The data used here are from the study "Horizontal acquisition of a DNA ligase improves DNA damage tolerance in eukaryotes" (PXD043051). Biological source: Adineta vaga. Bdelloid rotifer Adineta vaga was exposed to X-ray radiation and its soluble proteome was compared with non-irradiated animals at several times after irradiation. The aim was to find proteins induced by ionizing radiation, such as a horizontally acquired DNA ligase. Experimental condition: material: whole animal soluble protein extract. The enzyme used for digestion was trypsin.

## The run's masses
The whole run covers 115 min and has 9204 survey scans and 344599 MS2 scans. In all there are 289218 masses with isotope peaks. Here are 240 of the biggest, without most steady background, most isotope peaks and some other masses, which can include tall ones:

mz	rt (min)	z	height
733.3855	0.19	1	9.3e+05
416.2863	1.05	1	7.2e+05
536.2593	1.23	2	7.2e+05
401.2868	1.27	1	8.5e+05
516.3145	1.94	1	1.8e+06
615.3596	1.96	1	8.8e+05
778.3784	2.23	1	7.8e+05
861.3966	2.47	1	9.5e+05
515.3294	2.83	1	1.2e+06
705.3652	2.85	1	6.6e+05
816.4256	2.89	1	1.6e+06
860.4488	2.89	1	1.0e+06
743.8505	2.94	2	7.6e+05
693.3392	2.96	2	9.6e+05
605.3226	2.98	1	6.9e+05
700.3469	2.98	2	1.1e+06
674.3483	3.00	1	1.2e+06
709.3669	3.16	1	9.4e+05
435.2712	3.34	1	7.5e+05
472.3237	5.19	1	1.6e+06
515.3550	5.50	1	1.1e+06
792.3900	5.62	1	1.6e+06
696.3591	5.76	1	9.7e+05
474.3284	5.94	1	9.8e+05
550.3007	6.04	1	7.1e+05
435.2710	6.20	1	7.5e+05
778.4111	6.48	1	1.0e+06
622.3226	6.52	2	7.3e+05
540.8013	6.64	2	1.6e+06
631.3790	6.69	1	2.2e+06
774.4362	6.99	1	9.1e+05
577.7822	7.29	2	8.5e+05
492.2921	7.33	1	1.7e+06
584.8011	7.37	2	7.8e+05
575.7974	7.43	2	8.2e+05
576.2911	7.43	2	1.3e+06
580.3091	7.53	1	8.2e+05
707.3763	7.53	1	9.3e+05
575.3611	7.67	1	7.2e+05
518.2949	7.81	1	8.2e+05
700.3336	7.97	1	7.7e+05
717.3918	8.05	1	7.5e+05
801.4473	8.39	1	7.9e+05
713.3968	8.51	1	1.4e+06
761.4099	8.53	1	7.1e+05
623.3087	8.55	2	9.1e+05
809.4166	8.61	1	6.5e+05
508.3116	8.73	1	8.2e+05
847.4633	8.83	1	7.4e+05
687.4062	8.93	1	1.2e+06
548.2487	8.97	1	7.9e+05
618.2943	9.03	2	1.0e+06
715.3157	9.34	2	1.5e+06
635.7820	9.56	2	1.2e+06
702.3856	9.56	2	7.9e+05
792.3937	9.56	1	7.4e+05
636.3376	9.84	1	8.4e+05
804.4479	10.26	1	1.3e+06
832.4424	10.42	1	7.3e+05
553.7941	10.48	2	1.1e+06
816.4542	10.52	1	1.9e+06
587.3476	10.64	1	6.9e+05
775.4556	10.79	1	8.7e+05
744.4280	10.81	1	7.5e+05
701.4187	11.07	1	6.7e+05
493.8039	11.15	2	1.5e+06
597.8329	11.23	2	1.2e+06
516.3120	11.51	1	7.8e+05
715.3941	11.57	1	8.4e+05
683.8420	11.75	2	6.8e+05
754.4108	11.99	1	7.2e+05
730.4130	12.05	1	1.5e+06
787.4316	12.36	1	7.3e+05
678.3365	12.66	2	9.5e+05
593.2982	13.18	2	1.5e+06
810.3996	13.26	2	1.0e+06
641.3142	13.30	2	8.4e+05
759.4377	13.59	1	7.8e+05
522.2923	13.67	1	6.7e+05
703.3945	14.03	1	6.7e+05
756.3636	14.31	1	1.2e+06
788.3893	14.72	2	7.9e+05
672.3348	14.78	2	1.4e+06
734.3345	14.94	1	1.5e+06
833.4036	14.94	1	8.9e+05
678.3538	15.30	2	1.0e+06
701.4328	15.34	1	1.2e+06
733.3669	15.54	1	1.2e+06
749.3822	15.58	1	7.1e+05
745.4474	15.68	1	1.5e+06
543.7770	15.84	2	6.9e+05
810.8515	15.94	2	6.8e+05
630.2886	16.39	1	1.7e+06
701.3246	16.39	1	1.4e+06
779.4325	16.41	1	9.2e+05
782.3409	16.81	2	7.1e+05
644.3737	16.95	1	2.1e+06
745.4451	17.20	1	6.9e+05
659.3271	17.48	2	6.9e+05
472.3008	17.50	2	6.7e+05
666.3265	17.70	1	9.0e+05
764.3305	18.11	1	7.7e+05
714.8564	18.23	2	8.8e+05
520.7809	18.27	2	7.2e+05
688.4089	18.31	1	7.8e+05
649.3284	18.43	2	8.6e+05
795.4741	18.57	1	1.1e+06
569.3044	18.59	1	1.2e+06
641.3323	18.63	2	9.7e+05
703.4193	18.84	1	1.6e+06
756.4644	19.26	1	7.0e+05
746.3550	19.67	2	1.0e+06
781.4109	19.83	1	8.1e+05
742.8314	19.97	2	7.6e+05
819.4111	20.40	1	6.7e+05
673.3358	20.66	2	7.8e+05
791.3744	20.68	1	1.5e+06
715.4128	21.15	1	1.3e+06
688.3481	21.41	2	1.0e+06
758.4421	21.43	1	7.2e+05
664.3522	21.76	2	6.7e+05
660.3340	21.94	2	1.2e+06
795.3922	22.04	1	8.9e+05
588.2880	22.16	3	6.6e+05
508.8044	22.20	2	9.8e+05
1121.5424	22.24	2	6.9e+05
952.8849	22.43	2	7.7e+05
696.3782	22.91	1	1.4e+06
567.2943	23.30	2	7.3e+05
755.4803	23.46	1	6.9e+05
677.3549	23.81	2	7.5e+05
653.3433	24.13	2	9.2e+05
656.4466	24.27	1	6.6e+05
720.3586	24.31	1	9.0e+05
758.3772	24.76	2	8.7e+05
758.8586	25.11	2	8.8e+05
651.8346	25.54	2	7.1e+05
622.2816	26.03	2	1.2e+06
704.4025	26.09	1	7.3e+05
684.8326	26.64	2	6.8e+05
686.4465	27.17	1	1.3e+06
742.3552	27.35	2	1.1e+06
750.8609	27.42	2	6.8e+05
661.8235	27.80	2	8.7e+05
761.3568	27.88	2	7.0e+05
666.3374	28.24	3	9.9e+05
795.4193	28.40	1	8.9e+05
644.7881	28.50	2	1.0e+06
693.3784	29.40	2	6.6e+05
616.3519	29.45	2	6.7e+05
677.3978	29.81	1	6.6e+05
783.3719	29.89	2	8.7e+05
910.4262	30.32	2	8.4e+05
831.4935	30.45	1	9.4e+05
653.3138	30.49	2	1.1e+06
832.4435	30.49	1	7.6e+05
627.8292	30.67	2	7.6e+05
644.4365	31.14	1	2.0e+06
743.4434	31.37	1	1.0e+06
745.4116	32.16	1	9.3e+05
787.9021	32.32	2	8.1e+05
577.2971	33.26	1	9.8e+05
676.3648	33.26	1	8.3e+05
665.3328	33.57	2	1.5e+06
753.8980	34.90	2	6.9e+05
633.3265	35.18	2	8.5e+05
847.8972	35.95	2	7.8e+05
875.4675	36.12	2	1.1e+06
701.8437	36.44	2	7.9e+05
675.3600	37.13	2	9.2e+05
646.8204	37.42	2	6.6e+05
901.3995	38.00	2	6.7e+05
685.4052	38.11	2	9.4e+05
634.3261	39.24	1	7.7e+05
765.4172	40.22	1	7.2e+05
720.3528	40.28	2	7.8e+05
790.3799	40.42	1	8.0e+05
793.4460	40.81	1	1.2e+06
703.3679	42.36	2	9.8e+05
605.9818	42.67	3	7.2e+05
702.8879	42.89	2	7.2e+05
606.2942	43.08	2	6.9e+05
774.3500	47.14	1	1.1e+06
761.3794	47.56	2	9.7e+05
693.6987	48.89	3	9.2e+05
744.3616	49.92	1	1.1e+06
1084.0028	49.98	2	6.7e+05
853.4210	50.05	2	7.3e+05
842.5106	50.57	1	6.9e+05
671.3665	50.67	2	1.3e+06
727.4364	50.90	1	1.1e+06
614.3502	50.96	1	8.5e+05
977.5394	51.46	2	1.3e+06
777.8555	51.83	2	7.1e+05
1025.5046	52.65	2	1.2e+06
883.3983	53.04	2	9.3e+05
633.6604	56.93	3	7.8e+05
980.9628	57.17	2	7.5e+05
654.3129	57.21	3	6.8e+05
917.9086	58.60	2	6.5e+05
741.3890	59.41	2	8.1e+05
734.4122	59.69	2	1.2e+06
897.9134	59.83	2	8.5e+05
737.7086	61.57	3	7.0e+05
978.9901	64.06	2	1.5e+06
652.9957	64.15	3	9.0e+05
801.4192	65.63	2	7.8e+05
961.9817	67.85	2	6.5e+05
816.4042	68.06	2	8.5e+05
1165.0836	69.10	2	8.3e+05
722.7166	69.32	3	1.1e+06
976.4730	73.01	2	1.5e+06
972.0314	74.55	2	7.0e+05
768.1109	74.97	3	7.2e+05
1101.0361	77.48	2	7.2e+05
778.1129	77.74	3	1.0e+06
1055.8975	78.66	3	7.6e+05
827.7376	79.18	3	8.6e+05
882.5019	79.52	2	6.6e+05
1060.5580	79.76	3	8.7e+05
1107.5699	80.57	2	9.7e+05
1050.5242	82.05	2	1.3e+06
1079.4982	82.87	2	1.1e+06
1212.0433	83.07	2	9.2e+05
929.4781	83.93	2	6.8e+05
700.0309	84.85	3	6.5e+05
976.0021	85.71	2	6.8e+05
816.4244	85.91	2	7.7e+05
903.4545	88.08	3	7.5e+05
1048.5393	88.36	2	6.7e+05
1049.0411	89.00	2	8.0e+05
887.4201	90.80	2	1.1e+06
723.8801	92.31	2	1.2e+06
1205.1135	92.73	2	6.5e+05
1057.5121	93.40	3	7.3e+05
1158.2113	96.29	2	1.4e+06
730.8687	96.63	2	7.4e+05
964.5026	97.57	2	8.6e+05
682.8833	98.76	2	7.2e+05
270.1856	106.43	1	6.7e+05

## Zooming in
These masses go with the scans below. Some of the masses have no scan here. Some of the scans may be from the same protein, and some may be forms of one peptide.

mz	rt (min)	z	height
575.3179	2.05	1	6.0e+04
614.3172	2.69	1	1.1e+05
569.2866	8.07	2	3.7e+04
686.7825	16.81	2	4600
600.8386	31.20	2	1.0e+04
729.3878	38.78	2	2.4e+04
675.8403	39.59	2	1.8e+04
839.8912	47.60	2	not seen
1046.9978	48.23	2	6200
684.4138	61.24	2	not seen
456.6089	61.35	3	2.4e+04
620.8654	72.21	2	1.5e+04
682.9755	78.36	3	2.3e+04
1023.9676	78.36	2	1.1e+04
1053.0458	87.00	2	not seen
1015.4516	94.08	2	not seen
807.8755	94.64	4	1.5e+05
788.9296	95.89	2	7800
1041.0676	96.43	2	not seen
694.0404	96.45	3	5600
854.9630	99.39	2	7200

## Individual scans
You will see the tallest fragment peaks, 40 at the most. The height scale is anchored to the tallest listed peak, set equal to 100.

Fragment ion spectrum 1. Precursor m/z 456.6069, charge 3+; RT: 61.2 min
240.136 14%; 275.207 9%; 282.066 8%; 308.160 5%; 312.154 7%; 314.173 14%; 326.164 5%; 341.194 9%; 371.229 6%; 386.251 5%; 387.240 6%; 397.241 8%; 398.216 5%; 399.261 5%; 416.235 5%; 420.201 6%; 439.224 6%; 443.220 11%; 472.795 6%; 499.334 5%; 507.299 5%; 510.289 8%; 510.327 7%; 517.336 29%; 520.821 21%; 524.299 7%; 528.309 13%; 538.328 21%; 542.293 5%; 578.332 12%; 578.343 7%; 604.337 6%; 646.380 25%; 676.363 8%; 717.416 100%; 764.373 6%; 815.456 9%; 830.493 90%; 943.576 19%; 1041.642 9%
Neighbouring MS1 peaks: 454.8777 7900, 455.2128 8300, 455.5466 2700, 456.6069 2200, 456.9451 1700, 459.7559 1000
ID: IVDPVLVDIEKK (prob. 90%)
Peak assignments: 275.207 y2, 517.336 y4, 520.821 y9²⁺, 524.299 b5, 578.332 y10²⁺, 943.576 y8

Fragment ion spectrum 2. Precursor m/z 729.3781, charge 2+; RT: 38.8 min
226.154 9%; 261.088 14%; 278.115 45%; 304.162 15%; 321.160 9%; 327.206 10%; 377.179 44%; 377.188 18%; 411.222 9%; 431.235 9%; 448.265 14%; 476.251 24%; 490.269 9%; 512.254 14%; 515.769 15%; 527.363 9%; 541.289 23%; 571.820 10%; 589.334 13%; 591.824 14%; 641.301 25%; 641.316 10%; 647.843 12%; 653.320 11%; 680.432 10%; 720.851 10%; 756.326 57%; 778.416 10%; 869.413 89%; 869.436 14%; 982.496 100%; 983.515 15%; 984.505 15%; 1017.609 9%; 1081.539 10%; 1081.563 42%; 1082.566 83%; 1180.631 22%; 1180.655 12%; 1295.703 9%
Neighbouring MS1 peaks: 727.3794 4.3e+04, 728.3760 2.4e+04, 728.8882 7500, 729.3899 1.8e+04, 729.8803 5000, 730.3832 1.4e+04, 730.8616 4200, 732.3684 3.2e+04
ID: YNVVIIDEAHER (prob. 99%)
Peak assignments: 261.088 b2-NH3, 278.115 b2, 304.162 y2, 377.179 b3, 476.251 b4, 512.254 y4, 541.289 y9²⁺, 589.334 b5, 641.301 y5, 647.843 y11²⁺, 756.326 y6, 869.413 y7, 982.496 y8, 1081.563 y9, 1180.631 y10

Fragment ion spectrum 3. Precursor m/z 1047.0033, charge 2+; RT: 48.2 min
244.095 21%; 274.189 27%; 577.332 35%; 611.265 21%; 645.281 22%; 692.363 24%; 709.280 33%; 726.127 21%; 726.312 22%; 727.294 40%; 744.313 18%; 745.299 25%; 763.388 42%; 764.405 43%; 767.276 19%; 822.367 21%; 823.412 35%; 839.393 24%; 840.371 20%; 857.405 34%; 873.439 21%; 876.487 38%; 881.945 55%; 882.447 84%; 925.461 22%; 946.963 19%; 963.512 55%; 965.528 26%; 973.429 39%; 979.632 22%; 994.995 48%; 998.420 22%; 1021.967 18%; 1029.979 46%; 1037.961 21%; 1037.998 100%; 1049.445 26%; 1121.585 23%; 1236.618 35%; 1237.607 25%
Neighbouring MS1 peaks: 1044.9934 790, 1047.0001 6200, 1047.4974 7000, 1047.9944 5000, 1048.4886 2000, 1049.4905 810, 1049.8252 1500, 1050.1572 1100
ID: QDSPTNTIDGTSIADTTTVR (prob. 99%)
Peak assignments: 244.095 b2, 274.189 y2, 577.332 y5, 692.363 y6, 726.312 b7-H2O, 727.294 b7-NH3, 744.313 b7, 763.388 y7, 839.393 b8-H2O, 840.371 b8-NH3, 857.405 b8, 873.439 y17-NH3²⁺, 876.487 y8, 881.945 y17²⁺, 882.447 y17²⁺+i, 925.461 y18²⁺, 963.512 y9, 1037.998 precursor-H2O²⁺, 1121.585 y11, 1236.618 y12

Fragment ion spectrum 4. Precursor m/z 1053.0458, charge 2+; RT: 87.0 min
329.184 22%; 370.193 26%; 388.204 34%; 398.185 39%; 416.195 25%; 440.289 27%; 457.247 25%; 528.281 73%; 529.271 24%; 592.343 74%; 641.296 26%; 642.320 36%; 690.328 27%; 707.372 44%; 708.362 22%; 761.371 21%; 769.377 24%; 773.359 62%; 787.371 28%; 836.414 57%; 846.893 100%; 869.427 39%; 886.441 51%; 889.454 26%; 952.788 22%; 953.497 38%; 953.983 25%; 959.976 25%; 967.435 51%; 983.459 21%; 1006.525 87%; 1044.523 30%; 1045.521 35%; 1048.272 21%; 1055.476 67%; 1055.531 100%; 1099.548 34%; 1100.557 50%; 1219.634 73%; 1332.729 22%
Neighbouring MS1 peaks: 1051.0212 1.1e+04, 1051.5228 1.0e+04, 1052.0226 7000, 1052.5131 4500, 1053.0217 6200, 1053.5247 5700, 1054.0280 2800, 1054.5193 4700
ID: TVQQANMLNVGLEDFLNAK (prob. 99%)
Peak assignments: 329.184 b3, 457.247 b4, 528.281 b5, 592.343 y5, 642.320 b6, 707.372 y6, 773.359 b7, 836.414 y7, 869.427 b8-NH3, 886.441 b8, 983.459 b9-NH3, 1006.525 y9, 1044.523 precursor-NH3²⁺, 1099.548 b10, 1219.634 y11, 1332.729 y12

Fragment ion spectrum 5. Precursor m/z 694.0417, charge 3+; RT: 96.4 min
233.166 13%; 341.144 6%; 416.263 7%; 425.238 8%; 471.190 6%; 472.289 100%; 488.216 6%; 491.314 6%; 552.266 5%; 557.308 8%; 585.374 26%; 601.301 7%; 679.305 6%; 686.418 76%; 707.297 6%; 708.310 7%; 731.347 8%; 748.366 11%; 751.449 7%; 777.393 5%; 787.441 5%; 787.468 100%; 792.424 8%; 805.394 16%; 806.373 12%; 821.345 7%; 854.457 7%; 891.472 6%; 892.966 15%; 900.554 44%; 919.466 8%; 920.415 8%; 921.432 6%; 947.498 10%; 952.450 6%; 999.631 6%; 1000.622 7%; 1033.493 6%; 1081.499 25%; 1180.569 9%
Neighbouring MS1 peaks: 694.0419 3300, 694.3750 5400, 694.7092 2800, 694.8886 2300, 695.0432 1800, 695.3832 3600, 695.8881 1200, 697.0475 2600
ID: LFNPEFGFEVLTTLPVTR (prob. 99%)
Peak assignments: 233.166 a2, 341.144 int. NPE, 472.289 y4, 488.216 int. FNPE, 491.314 y9-H2O²⁺, 585.374 y5, 601.301 b5, 686.418 y6, 731.347 b6-NH3, 748.366 b6, 777.393 a7, 787.468 y7, 805.394 b7, 900.554 y8, 952.450 b8, 999.631 y9, 1081.499 b9, 1180.569 b10

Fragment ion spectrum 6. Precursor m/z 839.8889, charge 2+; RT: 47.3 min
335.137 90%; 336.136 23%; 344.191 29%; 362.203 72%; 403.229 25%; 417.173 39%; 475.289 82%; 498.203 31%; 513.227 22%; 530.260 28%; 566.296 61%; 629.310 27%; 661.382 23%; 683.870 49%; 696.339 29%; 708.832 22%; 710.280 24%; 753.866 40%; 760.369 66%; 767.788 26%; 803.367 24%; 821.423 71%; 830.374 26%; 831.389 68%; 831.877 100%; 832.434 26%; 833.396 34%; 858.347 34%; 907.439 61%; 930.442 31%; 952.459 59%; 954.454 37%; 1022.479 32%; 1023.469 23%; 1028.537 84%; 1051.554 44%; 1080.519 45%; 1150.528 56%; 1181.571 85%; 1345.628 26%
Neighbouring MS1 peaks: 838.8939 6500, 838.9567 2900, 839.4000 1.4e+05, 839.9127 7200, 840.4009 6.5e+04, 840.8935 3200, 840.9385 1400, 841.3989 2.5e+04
ID: NGYYTQM[Oxidation]C[Carbamidomethyl]AVIQSK (prob. 90%)
Peak assignments: 335.137 b3, 344.191 y3-H2O, 362.203 y3, 475.289 y4, 498.203 b4, 710.280 b6-NH3, 952.459 y8, 1080.519 y9, 1181.571 y10

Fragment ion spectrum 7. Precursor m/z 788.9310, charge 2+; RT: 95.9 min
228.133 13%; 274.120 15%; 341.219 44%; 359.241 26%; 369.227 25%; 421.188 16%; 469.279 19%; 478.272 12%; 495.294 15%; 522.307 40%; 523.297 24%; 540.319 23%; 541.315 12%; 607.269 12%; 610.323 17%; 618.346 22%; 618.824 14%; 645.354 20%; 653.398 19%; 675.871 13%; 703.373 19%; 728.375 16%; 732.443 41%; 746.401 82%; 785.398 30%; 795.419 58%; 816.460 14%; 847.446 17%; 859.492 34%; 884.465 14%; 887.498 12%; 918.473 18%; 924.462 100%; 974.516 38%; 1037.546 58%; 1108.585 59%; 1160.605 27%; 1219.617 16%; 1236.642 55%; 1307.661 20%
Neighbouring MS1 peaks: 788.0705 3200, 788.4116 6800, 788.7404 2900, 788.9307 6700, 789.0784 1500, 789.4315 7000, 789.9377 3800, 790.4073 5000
ID: NLLQAIEC[Carbamidomethyl]LYALR (prob. 99%)
Peak assignments: 228.133 b2, 274.120 int. C[Carbamidomethyl]L, 341.219 b3, 359.241 y3, 469.279 b4, 522.307 y4, 540.319 b5, 618.824 y10²⁺, 653.398 b6, 795.419 y6, 924.462 y7, 1037.546 y8, 1108.585 y9, 1219.617 y10-NH3, 1236.642 y10

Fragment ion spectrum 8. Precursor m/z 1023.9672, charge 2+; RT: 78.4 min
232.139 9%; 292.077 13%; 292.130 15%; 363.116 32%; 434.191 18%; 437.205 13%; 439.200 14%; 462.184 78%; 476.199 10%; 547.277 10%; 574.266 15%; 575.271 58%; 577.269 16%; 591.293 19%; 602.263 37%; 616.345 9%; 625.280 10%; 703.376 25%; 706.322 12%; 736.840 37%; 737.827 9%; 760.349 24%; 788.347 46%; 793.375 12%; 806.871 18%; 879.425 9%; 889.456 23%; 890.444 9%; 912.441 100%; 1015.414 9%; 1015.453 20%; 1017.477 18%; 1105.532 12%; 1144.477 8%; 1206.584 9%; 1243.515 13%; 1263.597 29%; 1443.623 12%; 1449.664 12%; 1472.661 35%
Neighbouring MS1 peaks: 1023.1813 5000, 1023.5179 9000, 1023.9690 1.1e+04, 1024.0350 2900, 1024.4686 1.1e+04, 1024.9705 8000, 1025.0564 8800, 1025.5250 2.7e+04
ID: C[Carbamidomethyl]MAVIPDGHNFVDMLDGR (prob. 90%)
Peak assignments: 232.139 y2, 292.077 b2, 363.116 b3, 434.191 a4, 462.184 b4, 547.277 a5, 574.266 y5-NH3, 575.271 b5, 591.293 y5, 706.322 y6, 736.840 y13²⁺, 793.375 y14²⁺, 1015.453 precursor-NH3²⁺, 1472.661 y13

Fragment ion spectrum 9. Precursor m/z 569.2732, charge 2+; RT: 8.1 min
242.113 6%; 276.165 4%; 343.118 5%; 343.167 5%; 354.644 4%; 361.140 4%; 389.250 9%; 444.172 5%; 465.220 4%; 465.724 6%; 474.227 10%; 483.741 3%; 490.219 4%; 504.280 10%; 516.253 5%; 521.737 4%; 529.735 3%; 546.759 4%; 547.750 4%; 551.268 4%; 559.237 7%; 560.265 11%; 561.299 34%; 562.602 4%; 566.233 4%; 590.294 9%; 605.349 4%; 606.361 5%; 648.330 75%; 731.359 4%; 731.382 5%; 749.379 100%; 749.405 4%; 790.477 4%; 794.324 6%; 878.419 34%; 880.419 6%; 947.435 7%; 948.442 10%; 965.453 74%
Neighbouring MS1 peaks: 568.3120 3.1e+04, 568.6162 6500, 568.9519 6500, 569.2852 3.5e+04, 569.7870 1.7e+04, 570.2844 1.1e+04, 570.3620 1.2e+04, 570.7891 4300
ID: ATSETSGDITR (prob. 99%)
Peak assignments: 242.113 b3-H2O, 276.165 y2, 389.250 y3, 474.227 y9-H2O²⁺, 490.219 b5, 504.280 y4, 559.237 b6-H2O, 560.265 precursor-H2O²⁺, 561.299 y5, 648.330 y6, 749.379 y7, 878.419 y8, 947.435 y9-H2O, 965.453 y9

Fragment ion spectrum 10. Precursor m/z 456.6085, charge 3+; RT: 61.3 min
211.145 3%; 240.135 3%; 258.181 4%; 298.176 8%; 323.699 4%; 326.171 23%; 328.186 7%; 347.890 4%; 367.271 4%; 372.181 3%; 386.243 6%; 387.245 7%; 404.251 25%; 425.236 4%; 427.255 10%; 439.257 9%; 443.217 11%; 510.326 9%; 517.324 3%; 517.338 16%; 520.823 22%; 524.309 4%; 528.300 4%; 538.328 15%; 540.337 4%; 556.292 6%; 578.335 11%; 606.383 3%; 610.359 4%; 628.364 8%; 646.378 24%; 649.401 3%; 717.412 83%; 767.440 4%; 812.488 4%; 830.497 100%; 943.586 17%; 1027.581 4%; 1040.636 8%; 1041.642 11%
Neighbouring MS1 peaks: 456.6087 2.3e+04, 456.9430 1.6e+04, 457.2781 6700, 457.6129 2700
Same precursor as scan 1 and at about the same time. Recurring here: that scan's b5, y4, y8, y9²⁺ and y10²⁺.
ID: IVDPVLVDIEKK (prob. 99%)
Peak assignments: 258.181 y2-NH3, 328.186 b3, 386.243 y3-H2O, 404.251 y3, 425.236 b4, 427.255 int. VLVD, 517.338 y4, 520.823 y9²⁺, 524.309 b5, 578.335 y10²⁺, 943.586 y8, 1040.636 y9

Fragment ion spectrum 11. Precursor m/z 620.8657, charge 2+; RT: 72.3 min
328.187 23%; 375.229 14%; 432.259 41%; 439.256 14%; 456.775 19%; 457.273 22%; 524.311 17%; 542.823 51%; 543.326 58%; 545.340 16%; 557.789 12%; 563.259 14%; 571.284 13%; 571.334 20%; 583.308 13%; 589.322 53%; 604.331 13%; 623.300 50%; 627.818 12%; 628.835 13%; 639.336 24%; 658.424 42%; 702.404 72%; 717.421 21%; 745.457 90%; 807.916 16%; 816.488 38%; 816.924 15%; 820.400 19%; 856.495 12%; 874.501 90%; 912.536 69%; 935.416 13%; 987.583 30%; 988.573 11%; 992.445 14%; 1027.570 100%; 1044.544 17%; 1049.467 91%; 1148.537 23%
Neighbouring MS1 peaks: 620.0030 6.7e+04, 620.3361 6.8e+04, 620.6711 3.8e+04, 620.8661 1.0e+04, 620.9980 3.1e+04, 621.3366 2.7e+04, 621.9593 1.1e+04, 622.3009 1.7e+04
ID: IVDPVLVDIEK picked at isotope +1 (prob. 55%); or other (prob. 45%)
Peak assignments: 328.187 b3, 456.775 y8²⁺, 457.273 y8²⁺+i, 524.311 b5, 912.536 y8, 1027.570 y9

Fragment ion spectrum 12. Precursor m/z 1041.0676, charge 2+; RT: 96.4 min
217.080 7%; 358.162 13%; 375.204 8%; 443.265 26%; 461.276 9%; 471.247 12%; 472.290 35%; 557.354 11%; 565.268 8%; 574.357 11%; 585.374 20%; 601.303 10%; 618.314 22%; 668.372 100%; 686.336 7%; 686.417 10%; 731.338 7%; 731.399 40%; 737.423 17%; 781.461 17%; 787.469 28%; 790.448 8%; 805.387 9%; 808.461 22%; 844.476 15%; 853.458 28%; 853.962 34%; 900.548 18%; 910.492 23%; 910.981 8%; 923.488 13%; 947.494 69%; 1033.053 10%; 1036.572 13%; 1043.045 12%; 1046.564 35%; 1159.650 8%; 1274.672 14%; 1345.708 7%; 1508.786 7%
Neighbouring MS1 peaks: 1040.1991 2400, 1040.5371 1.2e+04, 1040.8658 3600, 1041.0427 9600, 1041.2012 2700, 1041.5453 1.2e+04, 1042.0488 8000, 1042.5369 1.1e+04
ID: LFNPEFGFEVLTTLPVTR picked at isotope +1 (prob. 99%)
Peak assignments: 375.204 b3, 472.290 y4, 585.374 y5, 601.303 b5, 686.417 y6, 731.338 b6-NH3, 731.399 y13-H2O²⁺, 787.469 y7, 805.387 b7, 853.458 y15²⁺, 853.962 y15²⁺+i, 900.548 y8, 910.492 y16²⁺

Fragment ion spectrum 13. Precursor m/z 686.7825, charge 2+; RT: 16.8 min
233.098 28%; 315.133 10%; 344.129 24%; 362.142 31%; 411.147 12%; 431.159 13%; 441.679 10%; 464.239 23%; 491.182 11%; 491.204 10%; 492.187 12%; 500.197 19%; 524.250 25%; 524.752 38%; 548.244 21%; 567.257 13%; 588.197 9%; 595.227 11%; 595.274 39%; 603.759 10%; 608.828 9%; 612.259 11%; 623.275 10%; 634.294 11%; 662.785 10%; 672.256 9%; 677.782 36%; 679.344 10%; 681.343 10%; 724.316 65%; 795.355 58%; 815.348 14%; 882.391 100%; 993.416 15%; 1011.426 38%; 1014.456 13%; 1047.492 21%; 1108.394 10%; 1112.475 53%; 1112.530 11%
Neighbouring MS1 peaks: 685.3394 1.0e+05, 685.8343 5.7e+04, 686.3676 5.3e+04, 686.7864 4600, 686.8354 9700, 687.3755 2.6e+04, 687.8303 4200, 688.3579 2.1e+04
ID: METESAEMSETK (prob. 99%)
Peak assignments: 233.098 a2, 344.129 b3-H2O, 362.142 b3, 464.239 y4, 491.182 b4, 595.274 y5, 612.259 y11-H2O²⁺, 677.782 precursor-H2O²⁺, 724.316 y6, 795.355 y7, 882.391 y8, 993.416 y9-H2O, 1011.426 y9, 1112.475 y10

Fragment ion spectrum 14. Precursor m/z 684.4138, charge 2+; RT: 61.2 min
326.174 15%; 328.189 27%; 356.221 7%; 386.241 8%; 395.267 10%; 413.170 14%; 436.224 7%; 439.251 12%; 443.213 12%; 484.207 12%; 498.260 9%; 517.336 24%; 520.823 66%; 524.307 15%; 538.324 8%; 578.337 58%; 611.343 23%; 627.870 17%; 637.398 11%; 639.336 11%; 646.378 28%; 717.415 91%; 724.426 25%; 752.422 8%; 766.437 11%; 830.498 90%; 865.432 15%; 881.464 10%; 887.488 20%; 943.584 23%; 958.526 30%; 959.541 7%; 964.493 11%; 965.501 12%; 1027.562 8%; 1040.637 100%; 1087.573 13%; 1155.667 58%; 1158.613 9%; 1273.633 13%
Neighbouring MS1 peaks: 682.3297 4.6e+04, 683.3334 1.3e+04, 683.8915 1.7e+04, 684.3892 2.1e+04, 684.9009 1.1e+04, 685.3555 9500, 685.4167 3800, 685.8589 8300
The same neutral mass as scan 10, at another charge and at about the same time. Shared peaks include scan 10's b3, b5, y4, y8, y9, y9²⁺ and y10²⁺.
ID: IVDPVLVDIEKK (prob. 99%)
Peak assignments: 328.189 b3, 386.241 y3-H2O, 517.336 y4, 520.823 y9²⁺, 524.307 b5, 578.337 y10²⁺, 627.870 y11²⁺, 637.398 b6, 943.584 y8, 1040.637 y9, 1155.667 y10

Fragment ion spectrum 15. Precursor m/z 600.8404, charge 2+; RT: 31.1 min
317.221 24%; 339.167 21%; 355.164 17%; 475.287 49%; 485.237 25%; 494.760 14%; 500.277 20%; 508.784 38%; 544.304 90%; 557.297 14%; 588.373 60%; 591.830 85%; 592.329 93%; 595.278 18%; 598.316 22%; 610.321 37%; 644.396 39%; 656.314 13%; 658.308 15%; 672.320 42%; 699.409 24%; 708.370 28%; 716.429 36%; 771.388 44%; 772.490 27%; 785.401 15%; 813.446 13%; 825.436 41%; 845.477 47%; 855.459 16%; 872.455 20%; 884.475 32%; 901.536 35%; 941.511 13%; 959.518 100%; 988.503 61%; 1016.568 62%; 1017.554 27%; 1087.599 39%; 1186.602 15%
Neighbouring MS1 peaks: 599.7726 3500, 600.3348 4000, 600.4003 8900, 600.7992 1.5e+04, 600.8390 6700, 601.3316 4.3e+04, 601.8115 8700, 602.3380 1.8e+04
ID: IADEKDVILGK (prob. 90%)
Peak assignments: 317.221 y3, 500.277 y9-NH3²⁺, 508.784 y9²⁺, 544.304 y10²⁺, 557.297 b5, 592.329 precursor-NH3²⁺, 644.396 y6, 672.320 b6, 771.388 b7, 772.490 y7, 884.475 b8, 901.536 y8, 1016.568 y9, 1087.599 y10

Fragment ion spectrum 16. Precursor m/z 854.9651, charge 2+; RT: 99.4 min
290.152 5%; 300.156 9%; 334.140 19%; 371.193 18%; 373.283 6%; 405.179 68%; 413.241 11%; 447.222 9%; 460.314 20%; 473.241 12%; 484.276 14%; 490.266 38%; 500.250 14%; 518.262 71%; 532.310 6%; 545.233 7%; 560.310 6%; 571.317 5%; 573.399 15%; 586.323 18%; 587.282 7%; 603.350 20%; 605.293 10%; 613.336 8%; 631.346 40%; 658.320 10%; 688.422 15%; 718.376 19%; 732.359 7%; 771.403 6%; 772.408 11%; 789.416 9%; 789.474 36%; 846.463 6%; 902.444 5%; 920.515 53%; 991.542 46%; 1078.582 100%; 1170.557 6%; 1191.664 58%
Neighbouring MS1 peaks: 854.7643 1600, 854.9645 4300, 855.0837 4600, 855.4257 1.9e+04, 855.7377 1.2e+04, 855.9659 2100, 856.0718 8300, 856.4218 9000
ID: AFADILSAMTDLSILK (prob. 99%)
Peak assignments: 290.152 b3, 300.156 int. ADI, 334.140 int. FAD, 373.283 y3, 405.179 b4, 413.241 int. ADIL, 447.222 int. FADI, 460.314 y4, 490.266 a5, 500.250 b5-H2O, 518.262 b5, 573.399 y5, 603.350 a6, 613.336 b6-H2O, 631.346 b6, 688.422 y6, 718.376 b7, 771.403 b8-H2O, 789.416 b8, 789.474 y7, 902.444 b9-H2O, 920.515 y8, 991.542 y9, 1078.582 y10, 1191.664 y11

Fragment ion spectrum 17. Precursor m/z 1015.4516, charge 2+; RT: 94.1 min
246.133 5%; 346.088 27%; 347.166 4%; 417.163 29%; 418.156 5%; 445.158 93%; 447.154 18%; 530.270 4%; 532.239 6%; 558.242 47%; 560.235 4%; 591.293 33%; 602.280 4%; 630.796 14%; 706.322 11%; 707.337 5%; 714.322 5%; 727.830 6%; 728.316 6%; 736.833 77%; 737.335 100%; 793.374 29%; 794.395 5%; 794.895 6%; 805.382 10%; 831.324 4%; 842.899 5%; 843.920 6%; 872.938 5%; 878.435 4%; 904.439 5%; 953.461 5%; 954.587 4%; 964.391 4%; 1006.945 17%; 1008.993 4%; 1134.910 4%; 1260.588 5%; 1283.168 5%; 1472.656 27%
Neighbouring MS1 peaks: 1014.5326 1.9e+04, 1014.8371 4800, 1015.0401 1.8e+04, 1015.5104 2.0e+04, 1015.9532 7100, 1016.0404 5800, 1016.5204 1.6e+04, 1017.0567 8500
Against scan 8, this peptide measures about 17.03 Da lighter. The peaks in common include scan 8's y5, y6, y13, y13²⁺ and y14²⁺. Shifted by that mass: scan 8's b3 to 346.088, b4 to 445.158, b5 to 558.242.
ID: C[Pyro-carbamidomethyl]MAVIPDGHNFVDMLDGR (prob. 75%); or other (prob. 25%)
Peak assignments: 346.088 b3, 347.166 y3, 417.163 a4, 445.158 b4, 558.242 b5, 591.293 y5, 602.280 y10²⁺, 630.796 y11²⁺, 706.322 y6, 727.830 y13-H2O²⁺, 728.316 y13-NH3²⁺, 736.833 y13²⁺, 737.335 y13²⁺+i, 793.374 y14²⁺, 805.382 y7, 842.899 y15²⁺, 878.435 y16²⁺, 964.391 b9, 1006.945 precursor-NH3²⁺, 1260.588 y11, 1472.656 y13

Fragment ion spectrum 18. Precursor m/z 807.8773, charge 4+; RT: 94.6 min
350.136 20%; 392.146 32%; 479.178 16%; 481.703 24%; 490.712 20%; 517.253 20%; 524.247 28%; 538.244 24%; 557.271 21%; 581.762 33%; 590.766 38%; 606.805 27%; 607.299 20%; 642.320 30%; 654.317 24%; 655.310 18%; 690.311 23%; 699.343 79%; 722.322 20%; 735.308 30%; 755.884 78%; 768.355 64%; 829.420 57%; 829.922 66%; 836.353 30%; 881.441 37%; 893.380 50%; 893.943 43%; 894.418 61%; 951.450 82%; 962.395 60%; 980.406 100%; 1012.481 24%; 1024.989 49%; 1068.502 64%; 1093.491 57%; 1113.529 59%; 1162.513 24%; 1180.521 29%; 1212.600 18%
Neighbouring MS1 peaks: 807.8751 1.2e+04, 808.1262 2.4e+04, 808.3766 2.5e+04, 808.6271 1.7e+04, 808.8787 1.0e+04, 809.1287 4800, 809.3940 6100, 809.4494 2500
ID: QDEIIDQYSNIHERHISGISHDEHAER (prob. 60%); or other (prob. 40%)
Peak assignments: 481.703 y8-H2O²⁺, 490.712 y8²⁺, 538.244 y9-H2O²⁺, 893.380 y7, 962.395 y8-H2O, 980.406 y8, 1068.502 b18²⁺, 1093.491 y9

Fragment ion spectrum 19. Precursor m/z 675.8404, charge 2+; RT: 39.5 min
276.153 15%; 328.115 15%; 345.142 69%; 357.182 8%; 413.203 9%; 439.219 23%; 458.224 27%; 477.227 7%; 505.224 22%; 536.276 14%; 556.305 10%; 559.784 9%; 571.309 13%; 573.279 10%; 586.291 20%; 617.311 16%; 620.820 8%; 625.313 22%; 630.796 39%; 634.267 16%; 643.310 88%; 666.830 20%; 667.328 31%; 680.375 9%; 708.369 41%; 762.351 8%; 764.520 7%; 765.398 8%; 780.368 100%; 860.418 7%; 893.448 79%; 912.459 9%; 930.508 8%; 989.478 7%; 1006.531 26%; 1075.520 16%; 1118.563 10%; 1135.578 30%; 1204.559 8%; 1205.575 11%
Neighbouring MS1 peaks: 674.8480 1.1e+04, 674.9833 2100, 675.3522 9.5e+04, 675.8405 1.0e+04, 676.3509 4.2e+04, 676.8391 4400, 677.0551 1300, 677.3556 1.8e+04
ID: TNELLHGFYEK (prob. 99%)
Peak assignments: 276.153 y2, 328.115 b3-NH3, 345.142 b3, 439.219 y3, 458.224 b4, 559.784 y9-NH3²⁺, 571.309 b5, 586.291 y4, 625.313 y10²⁺, 643.310 y5, 666.830 precursor-H2O²⁺, 667.328 precursor-NH3²⁺, 680.375 a6, 708.369 b6, 762.351 y6-H2O, 765.398 b7, 780.368 y6, 893.448 y7, 912.459 b8, 1006.531 y8, 1075.520 b9, 1118.563 y9-NH3, 1135.578 y9, 1204.559 b10

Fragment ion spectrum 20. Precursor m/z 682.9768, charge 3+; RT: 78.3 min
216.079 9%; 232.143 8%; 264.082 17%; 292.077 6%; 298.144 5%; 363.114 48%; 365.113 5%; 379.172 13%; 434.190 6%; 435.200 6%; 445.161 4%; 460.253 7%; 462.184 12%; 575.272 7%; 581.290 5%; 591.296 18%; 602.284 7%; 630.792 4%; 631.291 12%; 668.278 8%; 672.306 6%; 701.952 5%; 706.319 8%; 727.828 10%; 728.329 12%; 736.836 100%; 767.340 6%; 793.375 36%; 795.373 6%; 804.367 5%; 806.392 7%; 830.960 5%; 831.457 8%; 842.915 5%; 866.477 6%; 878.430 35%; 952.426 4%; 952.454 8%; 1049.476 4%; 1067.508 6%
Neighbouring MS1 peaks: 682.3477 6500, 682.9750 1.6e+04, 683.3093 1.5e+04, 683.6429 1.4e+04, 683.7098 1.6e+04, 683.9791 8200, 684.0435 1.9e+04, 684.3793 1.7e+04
Same neutral mass as scan 8, at another charge and at about the same time. Recurring here: scan 8's b3, b4, b5, y2, y5, y6, y13²⁺ and y14²⁺.
ID: C[Carbamidomethyl]MAVIPDGHNFVDMLDGR (prob. 99%)
Peak assignments: 232.143 y2, 264.082 a2, 292.077 b2, 363.114 b3, 434.190 a4, 460.253 y4, 462.184 b4, 575.272 b5, 591.296 y5, 602.284 y10²⁺, 630.792 y11²⁺, 668.278 int. PDGHNF, 706.319 y6, 727.828 y13-H2O²⁺, 728.329 y13-NH3²⁺, 736.836 y13²⁺, 793.375 y14²⁺, 842.915 y15²⁺, 878.430 y16²⁺, 952.454 y8, 1049.476 y9-NH3

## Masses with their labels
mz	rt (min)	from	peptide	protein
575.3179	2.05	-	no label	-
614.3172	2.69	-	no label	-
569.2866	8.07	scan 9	ATSETSGDITR	EF-hand domain-containing protein (A0A815LDM6)
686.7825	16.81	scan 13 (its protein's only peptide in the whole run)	METESAEMSETK	Dynein regulatory complex protein 10 (A0A814PT04) (rests on one peptide)
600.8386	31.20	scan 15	IADEKDVILGK	RNA helicase (A0A814R8X5)
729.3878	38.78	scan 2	YNVVIIDEAHER	RNA helicase (A0A814R8X5)
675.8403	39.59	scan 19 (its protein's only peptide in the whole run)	TNELLHGFYEK	protein-tyrosine-phosphatase (A0A814C4F8) (rests on one peptide)
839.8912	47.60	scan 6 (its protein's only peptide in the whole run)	NGYYTQM[Oxidation]C[Carbamidomethyl]AVIQSK	Ubiquitin-protein ligase E3C (A0A814EMK1) (rests on one peptide)
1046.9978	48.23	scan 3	QDSPTNTIDGTSIADTTTVR	EF-hand domain-containing protein (A0A815LDM6)
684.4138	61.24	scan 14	IVDPVLVDIEKK	glucose-6-phosphate dehydrogenase (NADP(+)) (A0A814B1K5)
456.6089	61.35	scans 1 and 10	IVDPVLVDIEKK	glucose-6-phosphate dehydrogenase (NADP(+)) (A0A814B1K5)
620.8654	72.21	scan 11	IVDPVLVDIEK picked at isotope +1 (uncertain)	glucose-6-phosphate dehydrogenase (NADP(+)) (A0A814B1K5), if the peptide is right
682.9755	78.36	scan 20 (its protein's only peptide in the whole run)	C[Carbamidomethyl]MAVIPDGHNFVDMLDGR	LIM zinc-binding domain-containing protein (A0A814G7Q0) (rests on one peptide)
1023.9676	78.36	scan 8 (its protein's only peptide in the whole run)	C[Carbamidomethyl]MAVIPDGHNFVDMLDGR	LIM zinc-binding domain-containing protein (A0A814G7Q0) (rests on one peptide)
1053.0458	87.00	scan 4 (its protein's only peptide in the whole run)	TVQQANMLNVGLEDFLNAK	MI domain-containing protein (A0A816EYH6) (rests on one peptide)
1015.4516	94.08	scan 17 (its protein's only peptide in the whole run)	C[Pyro-carbamidomethyl]MAVIPDGHNFVDMLDGR (uncertain)	LIM zinc-binding domain-containing protein (A0A814G7Q0), if the peptide is right (rests on one peptide)
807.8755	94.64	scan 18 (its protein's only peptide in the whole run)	QDEIIDQYSNIHERHISGISHDEHAER (uncertain)	Cation efflux protein transmembrane domain-containing protein (A0A819B8Q8), if the peptide is right (rests on one peptide)
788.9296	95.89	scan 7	NLLQAIEC[Carbamidomethyl]LYALR	RNA helicase (A0A814R8X5)
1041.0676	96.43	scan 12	LFNPEFGFEVLTTLPVTR picked at isotope +1	RNA helicase (A0A814R8X5)
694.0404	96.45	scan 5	LFNPEFGFEVLTTLPVTR	RNA helicase (A0A814R8X5)
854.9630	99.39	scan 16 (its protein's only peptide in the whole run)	AFADILSAMTDLSILK	Uncharacterized protein (A0A815HNV4) (rests on one peptide)

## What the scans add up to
- Scans 2, 5, 7, 12 and 15: 4 peptides of RNA helicase (EDS130_LOCUS21565, A0A814R8X5, Adineta ricciae). These scans cover residues 126-136, 176-187, 395-412 and 483-495 of its 745 residues.
- Scans 3 and 9: 2 peptides of EF-hand domain-containing protein (EDS130_LOCUS36137, A0A815LDM6, Adineta ricciae). These scans cover residues 24-34 and 41-60 of its 449 residues.